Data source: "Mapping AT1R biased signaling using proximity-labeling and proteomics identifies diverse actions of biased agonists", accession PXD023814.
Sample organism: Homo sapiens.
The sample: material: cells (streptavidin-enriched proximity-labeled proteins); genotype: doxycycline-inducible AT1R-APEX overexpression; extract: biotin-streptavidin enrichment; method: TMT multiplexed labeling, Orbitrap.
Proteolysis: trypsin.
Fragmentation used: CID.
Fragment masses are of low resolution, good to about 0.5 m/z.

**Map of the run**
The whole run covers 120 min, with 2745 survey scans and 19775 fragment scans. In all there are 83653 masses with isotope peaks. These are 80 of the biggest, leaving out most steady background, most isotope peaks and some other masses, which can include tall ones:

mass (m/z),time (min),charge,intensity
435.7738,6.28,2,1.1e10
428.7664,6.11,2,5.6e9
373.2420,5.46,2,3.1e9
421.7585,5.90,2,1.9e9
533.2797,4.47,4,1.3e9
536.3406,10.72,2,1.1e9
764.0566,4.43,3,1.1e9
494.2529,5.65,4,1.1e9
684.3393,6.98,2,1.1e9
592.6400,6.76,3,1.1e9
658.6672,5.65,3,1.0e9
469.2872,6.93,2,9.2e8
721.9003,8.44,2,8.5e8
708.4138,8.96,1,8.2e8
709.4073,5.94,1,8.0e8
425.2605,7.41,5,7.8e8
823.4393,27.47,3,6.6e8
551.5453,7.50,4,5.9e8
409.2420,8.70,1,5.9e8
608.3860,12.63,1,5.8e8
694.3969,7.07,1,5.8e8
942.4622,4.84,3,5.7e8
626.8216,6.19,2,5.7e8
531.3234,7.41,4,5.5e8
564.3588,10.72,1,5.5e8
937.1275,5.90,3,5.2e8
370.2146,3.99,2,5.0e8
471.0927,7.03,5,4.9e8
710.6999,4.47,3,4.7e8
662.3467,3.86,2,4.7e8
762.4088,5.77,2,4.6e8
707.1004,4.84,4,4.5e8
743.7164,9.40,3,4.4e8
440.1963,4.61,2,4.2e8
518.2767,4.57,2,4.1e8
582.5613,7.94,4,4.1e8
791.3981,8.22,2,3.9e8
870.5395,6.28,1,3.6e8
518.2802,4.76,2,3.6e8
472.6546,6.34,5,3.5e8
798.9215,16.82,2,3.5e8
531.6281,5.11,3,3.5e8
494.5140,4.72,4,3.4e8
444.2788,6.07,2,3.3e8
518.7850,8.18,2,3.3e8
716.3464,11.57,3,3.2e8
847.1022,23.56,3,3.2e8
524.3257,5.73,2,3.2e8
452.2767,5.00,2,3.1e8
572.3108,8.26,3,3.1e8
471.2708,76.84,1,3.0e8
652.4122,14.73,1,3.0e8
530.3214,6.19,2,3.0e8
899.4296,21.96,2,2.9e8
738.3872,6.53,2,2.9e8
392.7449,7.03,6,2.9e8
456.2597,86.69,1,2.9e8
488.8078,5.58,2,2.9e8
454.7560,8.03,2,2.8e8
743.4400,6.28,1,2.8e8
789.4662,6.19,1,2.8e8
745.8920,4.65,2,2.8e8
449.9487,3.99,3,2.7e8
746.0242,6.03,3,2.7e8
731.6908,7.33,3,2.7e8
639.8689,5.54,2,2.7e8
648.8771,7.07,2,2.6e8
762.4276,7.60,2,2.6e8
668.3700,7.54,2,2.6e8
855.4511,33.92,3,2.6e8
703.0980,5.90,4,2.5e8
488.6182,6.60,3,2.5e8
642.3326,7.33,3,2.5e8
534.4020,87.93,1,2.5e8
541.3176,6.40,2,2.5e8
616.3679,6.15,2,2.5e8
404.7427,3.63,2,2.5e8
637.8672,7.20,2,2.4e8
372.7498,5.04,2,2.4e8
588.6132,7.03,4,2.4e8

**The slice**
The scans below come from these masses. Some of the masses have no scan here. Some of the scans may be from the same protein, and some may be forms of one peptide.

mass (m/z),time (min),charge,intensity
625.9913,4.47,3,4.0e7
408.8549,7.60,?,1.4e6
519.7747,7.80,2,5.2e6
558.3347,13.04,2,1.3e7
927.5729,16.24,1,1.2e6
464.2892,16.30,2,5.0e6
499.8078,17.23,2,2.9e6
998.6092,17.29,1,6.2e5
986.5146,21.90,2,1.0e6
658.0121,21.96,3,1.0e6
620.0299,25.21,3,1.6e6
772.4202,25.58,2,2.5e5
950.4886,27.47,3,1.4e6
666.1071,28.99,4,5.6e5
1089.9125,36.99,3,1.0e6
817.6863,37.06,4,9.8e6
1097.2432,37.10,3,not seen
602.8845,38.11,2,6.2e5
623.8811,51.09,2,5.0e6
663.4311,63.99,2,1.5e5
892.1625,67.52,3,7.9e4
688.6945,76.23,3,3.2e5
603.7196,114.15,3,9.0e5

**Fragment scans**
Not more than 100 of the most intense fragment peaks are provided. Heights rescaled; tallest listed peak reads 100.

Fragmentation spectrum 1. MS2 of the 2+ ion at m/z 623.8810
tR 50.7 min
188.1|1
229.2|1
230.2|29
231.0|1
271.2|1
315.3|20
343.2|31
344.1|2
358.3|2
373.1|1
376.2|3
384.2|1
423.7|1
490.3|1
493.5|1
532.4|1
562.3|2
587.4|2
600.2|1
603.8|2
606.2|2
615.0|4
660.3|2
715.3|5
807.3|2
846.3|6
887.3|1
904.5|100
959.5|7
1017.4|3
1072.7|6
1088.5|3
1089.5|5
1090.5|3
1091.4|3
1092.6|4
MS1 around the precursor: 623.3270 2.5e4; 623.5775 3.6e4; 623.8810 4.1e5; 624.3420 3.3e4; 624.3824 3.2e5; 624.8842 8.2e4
Fragment matches:
y7	904.5
b1	343.2
b4	715.3
b5	846.3
b6	959.5
b7	1072.7
a1	315.3
precursor-H2O 2+	615.0
Likeliest peptide: [TMT6plex]-IPFQMLLR (prob. 99%)

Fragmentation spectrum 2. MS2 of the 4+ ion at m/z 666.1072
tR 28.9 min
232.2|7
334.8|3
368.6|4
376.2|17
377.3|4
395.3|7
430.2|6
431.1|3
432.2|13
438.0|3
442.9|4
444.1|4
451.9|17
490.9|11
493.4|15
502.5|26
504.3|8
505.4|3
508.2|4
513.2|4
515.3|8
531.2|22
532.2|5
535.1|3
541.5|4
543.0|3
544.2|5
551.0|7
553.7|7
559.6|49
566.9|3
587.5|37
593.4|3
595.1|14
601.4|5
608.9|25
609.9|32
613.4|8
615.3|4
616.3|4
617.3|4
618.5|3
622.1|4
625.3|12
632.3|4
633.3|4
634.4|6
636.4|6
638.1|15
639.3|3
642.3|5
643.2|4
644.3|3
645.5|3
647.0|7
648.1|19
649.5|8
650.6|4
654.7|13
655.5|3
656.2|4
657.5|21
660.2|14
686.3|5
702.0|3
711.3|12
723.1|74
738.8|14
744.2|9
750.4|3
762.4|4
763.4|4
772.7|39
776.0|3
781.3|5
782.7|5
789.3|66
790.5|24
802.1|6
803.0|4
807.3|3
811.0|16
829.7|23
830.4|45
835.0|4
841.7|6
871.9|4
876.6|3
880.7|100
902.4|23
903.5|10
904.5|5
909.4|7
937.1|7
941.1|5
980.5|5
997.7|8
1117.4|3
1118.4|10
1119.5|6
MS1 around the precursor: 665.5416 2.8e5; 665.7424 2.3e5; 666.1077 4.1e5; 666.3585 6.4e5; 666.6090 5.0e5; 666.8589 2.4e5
Fragment matches:
y4	432.2
y7	781.3
y8	909.4
y9	980.5
y9 2+	490.9
y10	1117.4
y11 2+	608.9
y14 3+	515.3
y15 2+	830.4
y16 2+	880.7
y16 3+	587.5
y17 3+	625.3
b2	430.2
b4	660.2
b5	789.3
b6	902.4
b6 2+	451.9
b8	1118.4
b18 3+	744.2
b20 3+	811.0
b4-H2O	642.3
y5 or b3	531.2
y10 2+ or b8 2+	559.6
b17 3+ or y19 3+	711.3
y13 2+ or b11 2+	723.1
y14 2+ or b12 2+	772.7
b6 13C	903.5
b8 13C	1119.5
Likeliest peptide: [TMT6plex]-TVTEEITDVDLVHAQIHVAEGR (prob. 99%)

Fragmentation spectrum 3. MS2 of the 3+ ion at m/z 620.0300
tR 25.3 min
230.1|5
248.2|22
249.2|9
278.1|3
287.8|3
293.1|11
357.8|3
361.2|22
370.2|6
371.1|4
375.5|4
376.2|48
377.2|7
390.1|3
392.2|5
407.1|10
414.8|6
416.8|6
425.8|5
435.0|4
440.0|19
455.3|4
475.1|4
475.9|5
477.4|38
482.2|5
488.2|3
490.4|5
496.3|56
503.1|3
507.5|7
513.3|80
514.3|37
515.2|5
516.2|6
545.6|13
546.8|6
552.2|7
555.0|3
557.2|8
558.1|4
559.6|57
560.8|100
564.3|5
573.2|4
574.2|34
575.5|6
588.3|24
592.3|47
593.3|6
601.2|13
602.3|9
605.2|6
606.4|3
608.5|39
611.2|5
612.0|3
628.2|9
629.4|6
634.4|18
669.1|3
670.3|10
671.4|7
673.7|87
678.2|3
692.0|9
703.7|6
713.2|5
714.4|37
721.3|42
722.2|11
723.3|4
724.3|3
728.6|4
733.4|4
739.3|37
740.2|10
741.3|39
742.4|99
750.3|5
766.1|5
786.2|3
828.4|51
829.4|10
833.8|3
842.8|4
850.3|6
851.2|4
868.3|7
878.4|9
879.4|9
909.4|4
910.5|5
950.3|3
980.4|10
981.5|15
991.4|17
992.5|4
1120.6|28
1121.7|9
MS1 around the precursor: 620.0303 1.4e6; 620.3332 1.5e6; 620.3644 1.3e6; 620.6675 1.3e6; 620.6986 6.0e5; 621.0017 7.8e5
Fragment matches:
y4	513.3
y5	628.2
y7	878.4
y7 2+	440.0
y8 2+	475.1
b3	557.2
b4	670.3
b7	909.4
b8	980.4
b11 2+	673.7
b9 2+ or y10 2+	559.6
y6 or b5	741.3
y4 13C	514.3
Likeliest peptide: [TMT6plex]-VVEIAPAAHLDPQLR (prob. 98%)

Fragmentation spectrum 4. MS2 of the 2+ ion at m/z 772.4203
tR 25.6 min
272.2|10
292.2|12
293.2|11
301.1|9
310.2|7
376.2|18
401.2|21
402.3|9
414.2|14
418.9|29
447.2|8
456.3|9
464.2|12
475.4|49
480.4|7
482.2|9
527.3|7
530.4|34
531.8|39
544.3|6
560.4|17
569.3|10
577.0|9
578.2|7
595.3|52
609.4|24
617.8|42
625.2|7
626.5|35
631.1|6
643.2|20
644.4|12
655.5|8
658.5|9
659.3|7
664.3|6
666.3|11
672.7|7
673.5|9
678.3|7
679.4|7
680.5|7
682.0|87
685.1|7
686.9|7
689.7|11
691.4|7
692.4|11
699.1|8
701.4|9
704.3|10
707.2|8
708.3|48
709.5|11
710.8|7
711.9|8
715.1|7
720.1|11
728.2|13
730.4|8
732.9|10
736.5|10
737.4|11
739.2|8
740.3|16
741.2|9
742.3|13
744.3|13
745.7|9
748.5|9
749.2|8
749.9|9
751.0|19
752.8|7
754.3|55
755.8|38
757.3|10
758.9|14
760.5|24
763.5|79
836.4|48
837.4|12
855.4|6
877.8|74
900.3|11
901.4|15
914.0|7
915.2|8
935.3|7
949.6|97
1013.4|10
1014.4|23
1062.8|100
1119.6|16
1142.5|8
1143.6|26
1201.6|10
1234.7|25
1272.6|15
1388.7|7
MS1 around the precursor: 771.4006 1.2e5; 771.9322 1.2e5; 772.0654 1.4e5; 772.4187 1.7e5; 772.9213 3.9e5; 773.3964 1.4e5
Fragment matches:
y2	310.2
y4	482.2
y5	595.3
y7	836.4
y8	935.3
b2	480.4
b3	609.4
b6	949.6
b6 2+	475.4
b7	1062.8
b7 2+	531.8
b8	1119.6
b9	1234.7
b9 2+	617.8
b10 2+	682.0
y2-H2O	292.2
y4-H2O	464.2
a4	680.5
y6 or b4	708.3
precursor-H2O 2+	763.5
y7 13C	837.4
Likeliest peptide: [TMT6plex]-HIEVQILGDQY (prob. 99%)

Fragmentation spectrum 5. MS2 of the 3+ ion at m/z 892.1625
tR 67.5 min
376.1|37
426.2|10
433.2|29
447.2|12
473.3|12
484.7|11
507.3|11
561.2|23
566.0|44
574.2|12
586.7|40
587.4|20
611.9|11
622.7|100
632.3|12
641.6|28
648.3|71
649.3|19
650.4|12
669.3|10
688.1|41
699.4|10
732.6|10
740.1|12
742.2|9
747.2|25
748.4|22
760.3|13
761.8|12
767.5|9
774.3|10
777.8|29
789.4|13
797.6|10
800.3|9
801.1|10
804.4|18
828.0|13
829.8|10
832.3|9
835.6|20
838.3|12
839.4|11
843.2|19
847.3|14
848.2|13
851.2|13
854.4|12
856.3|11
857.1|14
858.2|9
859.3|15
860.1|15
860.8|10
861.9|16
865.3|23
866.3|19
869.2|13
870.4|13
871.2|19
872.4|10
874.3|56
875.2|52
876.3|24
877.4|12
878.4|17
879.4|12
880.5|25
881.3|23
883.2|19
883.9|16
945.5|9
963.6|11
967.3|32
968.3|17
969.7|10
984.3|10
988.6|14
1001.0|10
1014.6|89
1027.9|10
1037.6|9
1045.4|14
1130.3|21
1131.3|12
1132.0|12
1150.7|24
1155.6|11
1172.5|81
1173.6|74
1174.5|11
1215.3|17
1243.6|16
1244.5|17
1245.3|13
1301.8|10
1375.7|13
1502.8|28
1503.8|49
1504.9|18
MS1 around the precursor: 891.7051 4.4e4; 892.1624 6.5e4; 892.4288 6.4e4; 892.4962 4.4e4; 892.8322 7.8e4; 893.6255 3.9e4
Fragment matches:
y1	376.1
y2	433.2
y3	561.2
y4	648.3
y5	747.2
y7	988.6
y9	1172.5
y9 2+	586.7
y13 2+	854.4
b6	804.4
b7	967.3
b9	1243.6
b10 2+	688.1
b11	1502.8
b12 2+	800.3
y4 13C	649.3
b7 13C	968.3
y9 13C	1173.6
Likeliest peptide: [TMT6plex]-GLAGIYYYLMQPSLQVSQGK[TMT6plex] (prob. 99%)

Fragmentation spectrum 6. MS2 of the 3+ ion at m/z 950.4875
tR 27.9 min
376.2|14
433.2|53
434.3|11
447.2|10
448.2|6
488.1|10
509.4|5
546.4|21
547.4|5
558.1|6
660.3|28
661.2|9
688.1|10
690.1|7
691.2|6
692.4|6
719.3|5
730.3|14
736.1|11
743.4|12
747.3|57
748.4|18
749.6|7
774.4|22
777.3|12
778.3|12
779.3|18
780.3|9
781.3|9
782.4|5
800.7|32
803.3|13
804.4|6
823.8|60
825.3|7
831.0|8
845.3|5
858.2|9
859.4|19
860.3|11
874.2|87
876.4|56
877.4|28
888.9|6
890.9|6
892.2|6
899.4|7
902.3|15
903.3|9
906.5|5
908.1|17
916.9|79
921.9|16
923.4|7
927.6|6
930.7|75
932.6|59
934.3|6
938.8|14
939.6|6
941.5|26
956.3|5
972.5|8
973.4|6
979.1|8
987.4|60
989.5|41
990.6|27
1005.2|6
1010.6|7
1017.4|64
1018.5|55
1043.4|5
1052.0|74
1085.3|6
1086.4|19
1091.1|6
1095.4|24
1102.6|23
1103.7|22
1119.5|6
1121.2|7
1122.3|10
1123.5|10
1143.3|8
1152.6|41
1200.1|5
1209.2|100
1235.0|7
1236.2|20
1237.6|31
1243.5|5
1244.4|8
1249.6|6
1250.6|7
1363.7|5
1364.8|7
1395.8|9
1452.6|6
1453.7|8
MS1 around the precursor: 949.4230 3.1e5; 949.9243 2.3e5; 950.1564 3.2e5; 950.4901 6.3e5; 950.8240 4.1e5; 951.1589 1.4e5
Fragment matches:
y1	376.2
y2	433.2
y3	546.4
y5	747.3
y6	876.4
y7	989.5
y8	1102.6
y9	1249.6
y10	1364.8
y14 2+	916.9
b4	688.1
b5	803.3
b6	902.3
b7	1017.4
b9	1243.5
b11 2+	743.4
b12 2+	800.7
b13 2+	874.2
b14 2+	930.7
b15 2+	987.4
b16 2+	1052.0
b17 2+	1095.4
b18 2+	1152.6
b19 2+	1209.2
b20 2+	1237.6
y5-NH3	730.3
y7-NH3	972.5
y14-H2O 2+	908.1
b14-H2O 2+	921.9
y4 or a4	660.3
y6-NH3 or y13-H2O 2+	859.4
a8 or b17-H2O 2+	1086.4
y2 13C	434.3
y3 13C	547.4
y5 13C	748.4
b5 13C	804.4
y6 13C	877.4
b6 13C	903.3
y7-NH3 13C	973.4
y7 13C	990.6
Likeliest peptide: [TMT6plex]-SHYADVDPENQN[Deamidated]FLLESNLGK[TMT6plex] (prob. 60%) or [TMT6plex]-SHYADVDPEN[Deamidated]QNFLLESNLGK[TMT6plex] (prob. 20%) or [TMT6plex]-SHYADVDPENQ[Deamidated]NFLLESNLGK[TMT6plex] (prob. 10%)

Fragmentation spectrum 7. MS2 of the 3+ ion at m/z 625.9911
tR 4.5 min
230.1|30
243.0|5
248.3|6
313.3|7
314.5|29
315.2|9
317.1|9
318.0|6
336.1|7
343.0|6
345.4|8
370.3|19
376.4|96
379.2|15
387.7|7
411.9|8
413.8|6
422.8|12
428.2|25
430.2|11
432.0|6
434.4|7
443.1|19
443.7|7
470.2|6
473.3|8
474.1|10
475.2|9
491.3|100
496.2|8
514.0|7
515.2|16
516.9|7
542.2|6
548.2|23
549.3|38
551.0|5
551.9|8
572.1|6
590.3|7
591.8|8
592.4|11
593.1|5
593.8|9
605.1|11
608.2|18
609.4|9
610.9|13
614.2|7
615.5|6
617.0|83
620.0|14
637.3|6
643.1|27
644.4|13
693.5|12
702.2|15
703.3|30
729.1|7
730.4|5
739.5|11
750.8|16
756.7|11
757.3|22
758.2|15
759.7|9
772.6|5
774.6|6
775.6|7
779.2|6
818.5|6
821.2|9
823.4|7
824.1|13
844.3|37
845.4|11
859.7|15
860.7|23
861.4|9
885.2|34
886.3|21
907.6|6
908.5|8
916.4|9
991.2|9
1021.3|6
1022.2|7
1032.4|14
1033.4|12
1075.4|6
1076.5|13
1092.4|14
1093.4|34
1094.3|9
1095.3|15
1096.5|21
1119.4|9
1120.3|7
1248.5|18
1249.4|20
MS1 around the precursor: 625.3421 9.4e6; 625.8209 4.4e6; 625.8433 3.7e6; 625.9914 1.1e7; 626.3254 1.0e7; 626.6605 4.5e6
Fragment matches:
y1	376.4
y2	491.3
y5	844.3
y5 2+	422.8
y6 2+	496.2
y8 2+	617.0
b2	428.2
b3	515.2
b6 2+	443.1
b7	1032.4
b9	1248.5
b10 2+	693.5
b11 2+	750.8
y2-H2O	473.3
y2-NH3	474.1
y4 2+ or b5 2+	379.2
y4 or b5	757.3
y7 or b8	1119.4
precursor-H2O 3+	620.0
y5 13C	845.4
b7 13C	1033.4
Likeliest peptide: [TMT6plex]-PTSQNQFSEHDK[TMT6plex] (prob. 99%)

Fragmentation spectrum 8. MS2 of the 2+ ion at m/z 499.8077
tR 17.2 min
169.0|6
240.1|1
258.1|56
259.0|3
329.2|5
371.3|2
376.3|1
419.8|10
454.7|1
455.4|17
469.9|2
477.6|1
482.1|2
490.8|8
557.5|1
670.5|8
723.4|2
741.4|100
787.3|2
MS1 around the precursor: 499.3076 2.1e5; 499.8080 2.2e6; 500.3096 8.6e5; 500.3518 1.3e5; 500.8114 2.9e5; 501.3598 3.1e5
Fragment matches:
y3	258.1
b5	741.4
y3-H2O	240.1
b5-H2O	723.4
precursor-H2O 2+	490.8
Likeliest peptide: [TMT6plex]-VVEIAPAA (prob. 99%)

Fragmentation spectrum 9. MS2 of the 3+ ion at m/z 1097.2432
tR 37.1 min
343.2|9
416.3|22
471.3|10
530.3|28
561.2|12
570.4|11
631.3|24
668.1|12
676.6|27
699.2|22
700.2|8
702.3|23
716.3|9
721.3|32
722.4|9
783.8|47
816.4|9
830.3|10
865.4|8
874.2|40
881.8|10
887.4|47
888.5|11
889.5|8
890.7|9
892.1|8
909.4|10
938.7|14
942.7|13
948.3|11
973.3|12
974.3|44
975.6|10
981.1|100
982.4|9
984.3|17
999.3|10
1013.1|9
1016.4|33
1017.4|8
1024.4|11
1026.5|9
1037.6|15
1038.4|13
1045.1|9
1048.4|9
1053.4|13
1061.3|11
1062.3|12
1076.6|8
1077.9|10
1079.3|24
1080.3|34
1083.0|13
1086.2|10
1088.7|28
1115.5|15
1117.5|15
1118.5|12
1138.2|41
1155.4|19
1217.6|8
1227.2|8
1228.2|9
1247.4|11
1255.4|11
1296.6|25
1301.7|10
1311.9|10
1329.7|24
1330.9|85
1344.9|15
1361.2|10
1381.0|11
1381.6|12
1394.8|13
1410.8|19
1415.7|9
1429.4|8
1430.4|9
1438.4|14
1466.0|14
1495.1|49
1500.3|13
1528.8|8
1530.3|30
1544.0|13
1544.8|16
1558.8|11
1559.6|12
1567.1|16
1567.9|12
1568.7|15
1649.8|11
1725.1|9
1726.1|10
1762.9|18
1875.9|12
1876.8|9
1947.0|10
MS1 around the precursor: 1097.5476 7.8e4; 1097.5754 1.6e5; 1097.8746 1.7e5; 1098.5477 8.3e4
Fragment matches: nothing assigned
Likeliest peptide: no peptide assigned

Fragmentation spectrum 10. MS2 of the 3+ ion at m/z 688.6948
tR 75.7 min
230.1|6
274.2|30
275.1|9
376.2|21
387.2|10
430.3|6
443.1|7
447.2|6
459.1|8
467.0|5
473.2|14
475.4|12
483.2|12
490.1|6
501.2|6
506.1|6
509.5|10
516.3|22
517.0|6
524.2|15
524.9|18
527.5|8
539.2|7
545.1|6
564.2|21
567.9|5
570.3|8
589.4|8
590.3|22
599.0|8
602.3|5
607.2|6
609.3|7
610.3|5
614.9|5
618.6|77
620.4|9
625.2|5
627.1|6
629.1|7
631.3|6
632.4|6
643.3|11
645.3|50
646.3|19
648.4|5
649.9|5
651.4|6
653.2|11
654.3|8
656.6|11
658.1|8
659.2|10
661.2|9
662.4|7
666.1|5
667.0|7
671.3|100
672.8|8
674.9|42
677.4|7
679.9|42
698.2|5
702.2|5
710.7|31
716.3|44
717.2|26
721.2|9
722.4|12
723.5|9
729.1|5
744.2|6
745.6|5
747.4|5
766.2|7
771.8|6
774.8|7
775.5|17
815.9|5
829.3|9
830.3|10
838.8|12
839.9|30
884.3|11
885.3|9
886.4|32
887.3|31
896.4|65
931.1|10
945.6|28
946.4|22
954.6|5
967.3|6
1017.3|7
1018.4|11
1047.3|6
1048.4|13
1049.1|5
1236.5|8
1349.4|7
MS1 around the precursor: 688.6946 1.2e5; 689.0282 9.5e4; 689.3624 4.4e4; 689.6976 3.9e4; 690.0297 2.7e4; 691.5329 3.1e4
Fragment matches:
y2	274.2
y3	387.2
y4	516.3
y5	645.3
y6	716.3
y7	829.3
y8	886.4
y9 2+	509.5
y11 2+	672.8
b5	884.3
b8 2+	618.6
b9 2+	674.9
b10 2+	710.7
b11 2+	774.8
b12 2+	839.9
b13 2+	896.4
b14 2+	945.6
b12-H2O 2+	830.3
y5 13C	646.3
y6 13C	717.2
Likeliest peptide: [TMT6plex]-YSLQYYMGLAEELVR (prob. 90%)

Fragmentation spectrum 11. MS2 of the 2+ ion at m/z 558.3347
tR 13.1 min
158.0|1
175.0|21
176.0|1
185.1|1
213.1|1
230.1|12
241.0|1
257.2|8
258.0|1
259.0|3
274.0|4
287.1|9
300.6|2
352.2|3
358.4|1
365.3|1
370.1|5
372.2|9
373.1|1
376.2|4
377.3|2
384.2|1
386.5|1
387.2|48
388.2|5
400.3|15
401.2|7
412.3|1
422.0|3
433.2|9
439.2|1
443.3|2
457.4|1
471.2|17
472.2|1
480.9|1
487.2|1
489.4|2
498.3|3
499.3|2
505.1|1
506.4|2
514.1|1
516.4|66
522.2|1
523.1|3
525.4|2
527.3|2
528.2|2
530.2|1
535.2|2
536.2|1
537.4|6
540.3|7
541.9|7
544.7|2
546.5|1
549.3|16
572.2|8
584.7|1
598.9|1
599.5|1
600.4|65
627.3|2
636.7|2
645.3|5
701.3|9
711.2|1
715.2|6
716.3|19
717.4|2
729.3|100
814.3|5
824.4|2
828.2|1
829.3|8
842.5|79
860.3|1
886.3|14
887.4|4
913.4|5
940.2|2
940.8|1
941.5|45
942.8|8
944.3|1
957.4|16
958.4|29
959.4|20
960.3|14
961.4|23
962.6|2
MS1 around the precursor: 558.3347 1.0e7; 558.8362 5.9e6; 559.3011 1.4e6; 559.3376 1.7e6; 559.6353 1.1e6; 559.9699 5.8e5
Compared with scan 10, the neutral mass is about 948.41 Da lighter. Recurring here: that scan's y2, y3, y4, y5 and y6.
Fragment matches:
y1	175.0
y2	274.0
y3	387.2
y4	516.4
y5	645.3
y6	716.3
b1	287.1
b2	400.3
b3	471.2
b4	600.4
b5	729.3
b6	842.5
b7	941.5
y2-NH3	257.2
y3-NH3	370.1
y4-H2O	498.3
a2	372.2
a7	913.4
precursor-H2O 2+	549.3
y3 13C	388.2
b3 13C	472.2
y6 13C	717.4
Likeliest peptide: [TMT6plex]-GLAEELVR (prob. 99%)

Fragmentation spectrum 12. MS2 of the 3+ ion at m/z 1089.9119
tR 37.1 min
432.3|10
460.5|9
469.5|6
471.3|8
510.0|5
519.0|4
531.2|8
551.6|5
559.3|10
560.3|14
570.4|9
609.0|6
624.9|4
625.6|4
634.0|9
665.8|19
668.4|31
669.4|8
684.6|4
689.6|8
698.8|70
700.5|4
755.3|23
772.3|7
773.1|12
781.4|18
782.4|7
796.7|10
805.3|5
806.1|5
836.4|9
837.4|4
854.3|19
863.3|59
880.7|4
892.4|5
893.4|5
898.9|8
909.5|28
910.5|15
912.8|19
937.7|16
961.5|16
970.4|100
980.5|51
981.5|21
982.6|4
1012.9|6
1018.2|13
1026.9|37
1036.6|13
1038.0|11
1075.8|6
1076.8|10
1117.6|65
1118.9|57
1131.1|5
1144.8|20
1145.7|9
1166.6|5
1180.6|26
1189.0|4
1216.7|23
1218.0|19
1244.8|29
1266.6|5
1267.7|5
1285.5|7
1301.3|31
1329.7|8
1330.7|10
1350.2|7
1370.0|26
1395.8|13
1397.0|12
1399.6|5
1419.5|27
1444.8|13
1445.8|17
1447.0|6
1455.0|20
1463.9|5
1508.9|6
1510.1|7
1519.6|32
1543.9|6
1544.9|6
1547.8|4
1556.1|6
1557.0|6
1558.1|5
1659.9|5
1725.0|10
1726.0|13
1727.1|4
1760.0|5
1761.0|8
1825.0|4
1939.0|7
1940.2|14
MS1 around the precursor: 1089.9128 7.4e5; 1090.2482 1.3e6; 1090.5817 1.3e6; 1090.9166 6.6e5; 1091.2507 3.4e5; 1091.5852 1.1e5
Against scan 2, the neutral mass is about 606.31 Da heavier. The peaks in common include scan 2's y4, y7, y8, y9, y10, y11 2+ and y16 2+. Shifted by that mass, divided by the ion's charge: scan 2's b2 to 1036.6 (b7 here), b4 to 1266.6 (b9 here), b5 to 1395.8 (b10 here), b6 to 1508.9 (b11 here), b6 2+ to 755.3 (b11 2+ here).
Fragment matches:
y4	432.3
y5	531.2
y6	668.4
y7	781.4
y8	909.5
y9	980.5
y10	1117.6
y10 2+	559.3
y11 2+	609.0
y12	1329.7
y13	1444.8
y14	1543.9
y16	1760.0
y16 2+	880.7
y21 2+	1166.6
b2	471.3
b3	570.4
b5	836.4
b7	1036.6
b7 2+	519.0
b9	1266.6
b9 2+	634.0
b10	1395.8
b10 2+	698.8
b11	1508.9
b11 2+	755.3
b13	1725.0
b13 2+	863.3
b14 2+	912.8
b15	1939.0
b15 2+	970.4
b16 2+	1026.9
b18 2+	1144.8
y8-NH3	892.4
b15-NH3 2+ or b15-H2O 2+	961.5
y11 or y22 2+	1216.7
y6 13C	669.4
y7 13C	782.4
b5 13C	837.4
y8 13C	910.5
y9 13C	981.5
b10 13C	1397.0
y14 13C	1544.9
b13 13C	1726.0
Likeliest peptide: [TMT6plex]-LQVEHTVTEEITDVDLVHAQIHVAEGR (prob. 99%)

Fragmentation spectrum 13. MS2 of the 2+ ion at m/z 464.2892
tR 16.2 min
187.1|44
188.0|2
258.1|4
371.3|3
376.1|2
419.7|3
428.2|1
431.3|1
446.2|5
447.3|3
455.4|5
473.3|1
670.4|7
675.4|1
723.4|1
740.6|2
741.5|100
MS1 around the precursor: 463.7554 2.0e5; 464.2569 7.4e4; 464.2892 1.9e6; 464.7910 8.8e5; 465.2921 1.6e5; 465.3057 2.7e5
Fragment matches:
y2	187.1
y3	258.1
y4	371.3
b4	670.4
b5	741.5
b5-H2O	723.4
precursor-H2O 2+	455.4
Likeliest peptide: [TMT6plex]-VVEIAPA (prob. 99%)

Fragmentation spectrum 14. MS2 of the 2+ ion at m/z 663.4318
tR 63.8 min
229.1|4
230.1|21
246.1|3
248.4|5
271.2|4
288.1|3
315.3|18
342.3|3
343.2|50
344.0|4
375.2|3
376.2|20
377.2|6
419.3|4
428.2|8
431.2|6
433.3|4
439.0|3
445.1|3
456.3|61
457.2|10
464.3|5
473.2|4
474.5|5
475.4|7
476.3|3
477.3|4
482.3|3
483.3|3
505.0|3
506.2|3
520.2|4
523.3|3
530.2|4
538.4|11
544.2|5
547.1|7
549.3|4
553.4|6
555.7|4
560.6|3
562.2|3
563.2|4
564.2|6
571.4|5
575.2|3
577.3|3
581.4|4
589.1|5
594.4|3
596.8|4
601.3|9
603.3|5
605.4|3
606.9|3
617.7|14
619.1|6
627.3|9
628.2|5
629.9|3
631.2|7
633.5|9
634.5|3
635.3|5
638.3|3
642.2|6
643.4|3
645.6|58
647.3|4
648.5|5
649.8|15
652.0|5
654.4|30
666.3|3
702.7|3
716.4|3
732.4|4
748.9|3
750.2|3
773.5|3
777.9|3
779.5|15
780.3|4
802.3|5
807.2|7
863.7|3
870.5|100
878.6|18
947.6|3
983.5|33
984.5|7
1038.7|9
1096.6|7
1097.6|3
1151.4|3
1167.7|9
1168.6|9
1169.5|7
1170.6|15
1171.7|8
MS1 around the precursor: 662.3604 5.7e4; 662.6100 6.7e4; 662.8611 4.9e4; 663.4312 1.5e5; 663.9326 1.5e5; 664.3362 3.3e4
Fragment matches:
y2	288.1
y6	773.5
y7	870.5
y8	983.5
b1	343.2
b2	456.3
b3	553.4
b5	779.5
b6	878.6
b7	1038.7
y4-NH3	530.2
b4-H2O	648.5
a1	315.3
a2	428.2
precursor-H2O 2+	654.4
b2 13C	457.2
b5 13C	780.3
y8 13C	984.5
Likeliest peptide: [TMT6plex]-LLPLLVC[Carbamidomethyl]LR (prob. 99%)

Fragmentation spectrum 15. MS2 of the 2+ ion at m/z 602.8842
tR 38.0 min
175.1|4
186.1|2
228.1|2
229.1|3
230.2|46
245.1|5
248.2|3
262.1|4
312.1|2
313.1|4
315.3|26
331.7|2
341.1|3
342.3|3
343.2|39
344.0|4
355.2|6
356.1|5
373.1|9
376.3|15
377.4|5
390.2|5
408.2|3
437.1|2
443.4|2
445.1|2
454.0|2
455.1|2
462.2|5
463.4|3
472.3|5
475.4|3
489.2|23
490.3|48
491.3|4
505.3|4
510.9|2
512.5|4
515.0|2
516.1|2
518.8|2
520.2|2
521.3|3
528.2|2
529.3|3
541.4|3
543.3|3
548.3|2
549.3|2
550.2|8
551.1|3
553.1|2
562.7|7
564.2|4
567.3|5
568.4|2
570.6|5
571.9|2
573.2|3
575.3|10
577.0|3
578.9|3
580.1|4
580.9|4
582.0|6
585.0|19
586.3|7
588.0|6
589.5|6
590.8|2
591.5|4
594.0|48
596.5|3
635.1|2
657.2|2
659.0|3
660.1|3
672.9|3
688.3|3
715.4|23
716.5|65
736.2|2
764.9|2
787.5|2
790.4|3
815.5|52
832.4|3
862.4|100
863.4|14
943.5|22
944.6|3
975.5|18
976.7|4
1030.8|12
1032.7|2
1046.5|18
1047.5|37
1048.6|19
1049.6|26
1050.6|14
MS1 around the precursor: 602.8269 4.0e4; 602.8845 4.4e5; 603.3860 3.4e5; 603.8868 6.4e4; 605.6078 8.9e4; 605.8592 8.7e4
Fragment matches:
y1	175.1
y2	262.1
y3	390.2
y4	489.2
y6	715.4
y7	862.4
b1	343.2
b2	490.3
b4	716.5
b5	815.5
b6	943.5
y3-NH3	373.1
a1	315.3
a2	462.2
a3	575.3
precursor-H2O 2+	594.0
b2 13C	491.3
y7 13C	863.4
b6 13C	944.6
Likeliest peptide: [TMT6plex]-IFLLVQSR (prob. 99%)

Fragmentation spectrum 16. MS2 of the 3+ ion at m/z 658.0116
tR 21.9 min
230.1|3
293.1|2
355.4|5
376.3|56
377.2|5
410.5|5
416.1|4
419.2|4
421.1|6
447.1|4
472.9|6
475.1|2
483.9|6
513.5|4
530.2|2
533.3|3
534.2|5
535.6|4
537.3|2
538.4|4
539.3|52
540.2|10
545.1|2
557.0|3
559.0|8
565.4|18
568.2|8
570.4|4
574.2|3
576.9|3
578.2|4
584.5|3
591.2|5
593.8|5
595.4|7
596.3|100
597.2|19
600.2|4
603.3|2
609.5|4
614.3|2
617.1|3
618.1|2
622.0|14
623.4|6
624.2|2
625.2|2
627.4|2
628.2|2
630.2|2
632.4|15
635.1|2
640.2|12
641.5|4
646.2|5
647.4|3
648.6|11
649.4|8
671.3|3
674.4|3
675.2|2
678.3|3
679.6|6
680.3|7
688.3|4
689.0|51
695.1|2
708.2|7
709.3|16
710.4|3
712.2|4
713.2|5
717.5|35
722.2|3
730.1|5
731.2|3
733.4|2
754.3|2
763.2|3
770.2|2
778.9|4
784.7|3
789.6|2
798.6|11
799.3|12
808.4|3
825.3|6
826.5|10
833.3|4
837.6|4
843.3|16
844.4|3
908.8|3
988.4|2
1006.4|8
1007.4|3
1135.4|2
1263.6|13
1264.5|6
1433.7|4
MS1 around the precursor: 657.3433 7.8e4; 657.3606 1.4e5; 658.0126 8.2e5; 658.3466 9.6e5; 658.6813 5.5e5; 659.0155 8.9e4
Fragment matches:
y1	376.3
y2	539.3
y3	596.3
y4	709.3
y7 2+	565.4
y8 2+	622.0
y9 2+	678.3
y12 2+	778.9
b4	416.1
b6	530.2
b10	1006.4
b11	1135.4
b11 2+	568.2
b12	1263.6
b12 2+	632.4
b13 2+	689.0
b14	1433.7
b14 2+	717.5
b15 2+	799.3
y3-H2O	578.2
b7-NH3	600.2
b9-H2O	825.3
b10-H2O	988.4
b9 or y13 2+	843.3
y1 13C	377.2
y2 13C	540.2
y3 13C	597.2
y4 13C	710.4
b10 13C	1007.4
b12 13C	1264.5
Likeliest peptide: TANEGGSLLYEQLGYK[TMT6plex] (prob. 99%)

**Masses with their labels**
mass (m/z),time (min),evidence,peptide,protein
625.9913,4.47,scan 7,[TMT6plex]-PTSQNQFSEHDK[TMT6plex],TJP1
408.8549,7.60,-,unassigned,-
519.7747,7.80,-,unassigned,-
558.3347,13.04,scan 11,[TMT6plex]-GLAEELVR,PC
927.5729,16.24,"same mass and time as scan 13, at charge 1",[TMT6plex]-VVEIAPA,PC
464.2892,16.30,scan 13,[TMT6plex]-VVEIAPA,PC
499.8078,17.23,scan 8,[TMT6plex]-VVEIAPAA,PC
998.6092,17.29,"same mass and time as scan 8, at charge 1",[TMT6plex]-VVEIAPAA,PC
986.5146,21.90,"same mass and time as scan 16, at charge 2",TANEGGSLLYEQLGYK[TMT6plex],SLC38A2
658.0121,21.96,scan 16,TANEGGSLLYEQLGYK[TMT6plex],SLC38A2
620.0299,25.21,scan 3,[TMT6plex]-VVEIAPAAHLDPQLR,PC
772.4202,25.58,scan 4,[TMT6plex]-HIEVQILGDQY,PC
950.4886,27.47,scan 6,[TMT6plex]-SHYADVDPENQN[Deamidated]FLLESNLGK[TMT6plex] (site uncertain),SLC38A2
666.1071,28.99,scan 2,[TMT6plex]-TVTEEITDVDLVHAQIHVAEGR,PC
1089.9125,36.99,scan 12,[TMT6plex]-LQVEHTVTEEITDVDLVHAQIHVAEGR,PC
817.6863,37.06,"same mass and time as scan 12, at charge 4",[TMT6plex]-LQVEHTVTEEITDVDLVHAQIHVAEGR,PC
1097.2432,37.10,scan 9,unassigned,-
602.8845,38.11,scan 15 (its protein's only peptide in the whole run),[TMT6plex]-IFLLVQSR,KCT2 (or a close relative) (rests on one peptide)
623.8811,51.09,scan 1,[TMT6plex]-IPFQMLLR,PC
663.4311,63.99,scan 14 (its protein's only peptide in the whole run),[TMT6plex]-LLPLLVC[Carbamidomethyl]LR,SLC29A2 (rests on one peptide)
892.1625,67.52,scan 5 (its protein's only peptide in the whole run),[TMT6plex]-GLAGIYYYLMQPSLQVSQGK[TMT6plex],LANCL1 (rests on one peptide)
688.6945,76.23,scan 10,[TMT6plex]-YSLQYYMGLAEELVR,PC
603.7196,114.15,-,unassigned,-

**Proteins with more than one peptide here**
- Scans 1, 2, 3, 4, 8, 10, 11, 12 and 13: 9 peptides of Pyruvate carboxylase, mitochondrial (PC, P11498). These scans cover residues 244-254, 274-288, 329-355, 637-644 and 718-732 of its 1178 residues.
- Scans 6 and 16: 2 peptides of Sodium-coupled neutral amino acid symporter 2 (SLC38A2, Q96QD8). These scans cover residues 39-59 and 125-140 of its 506 residues.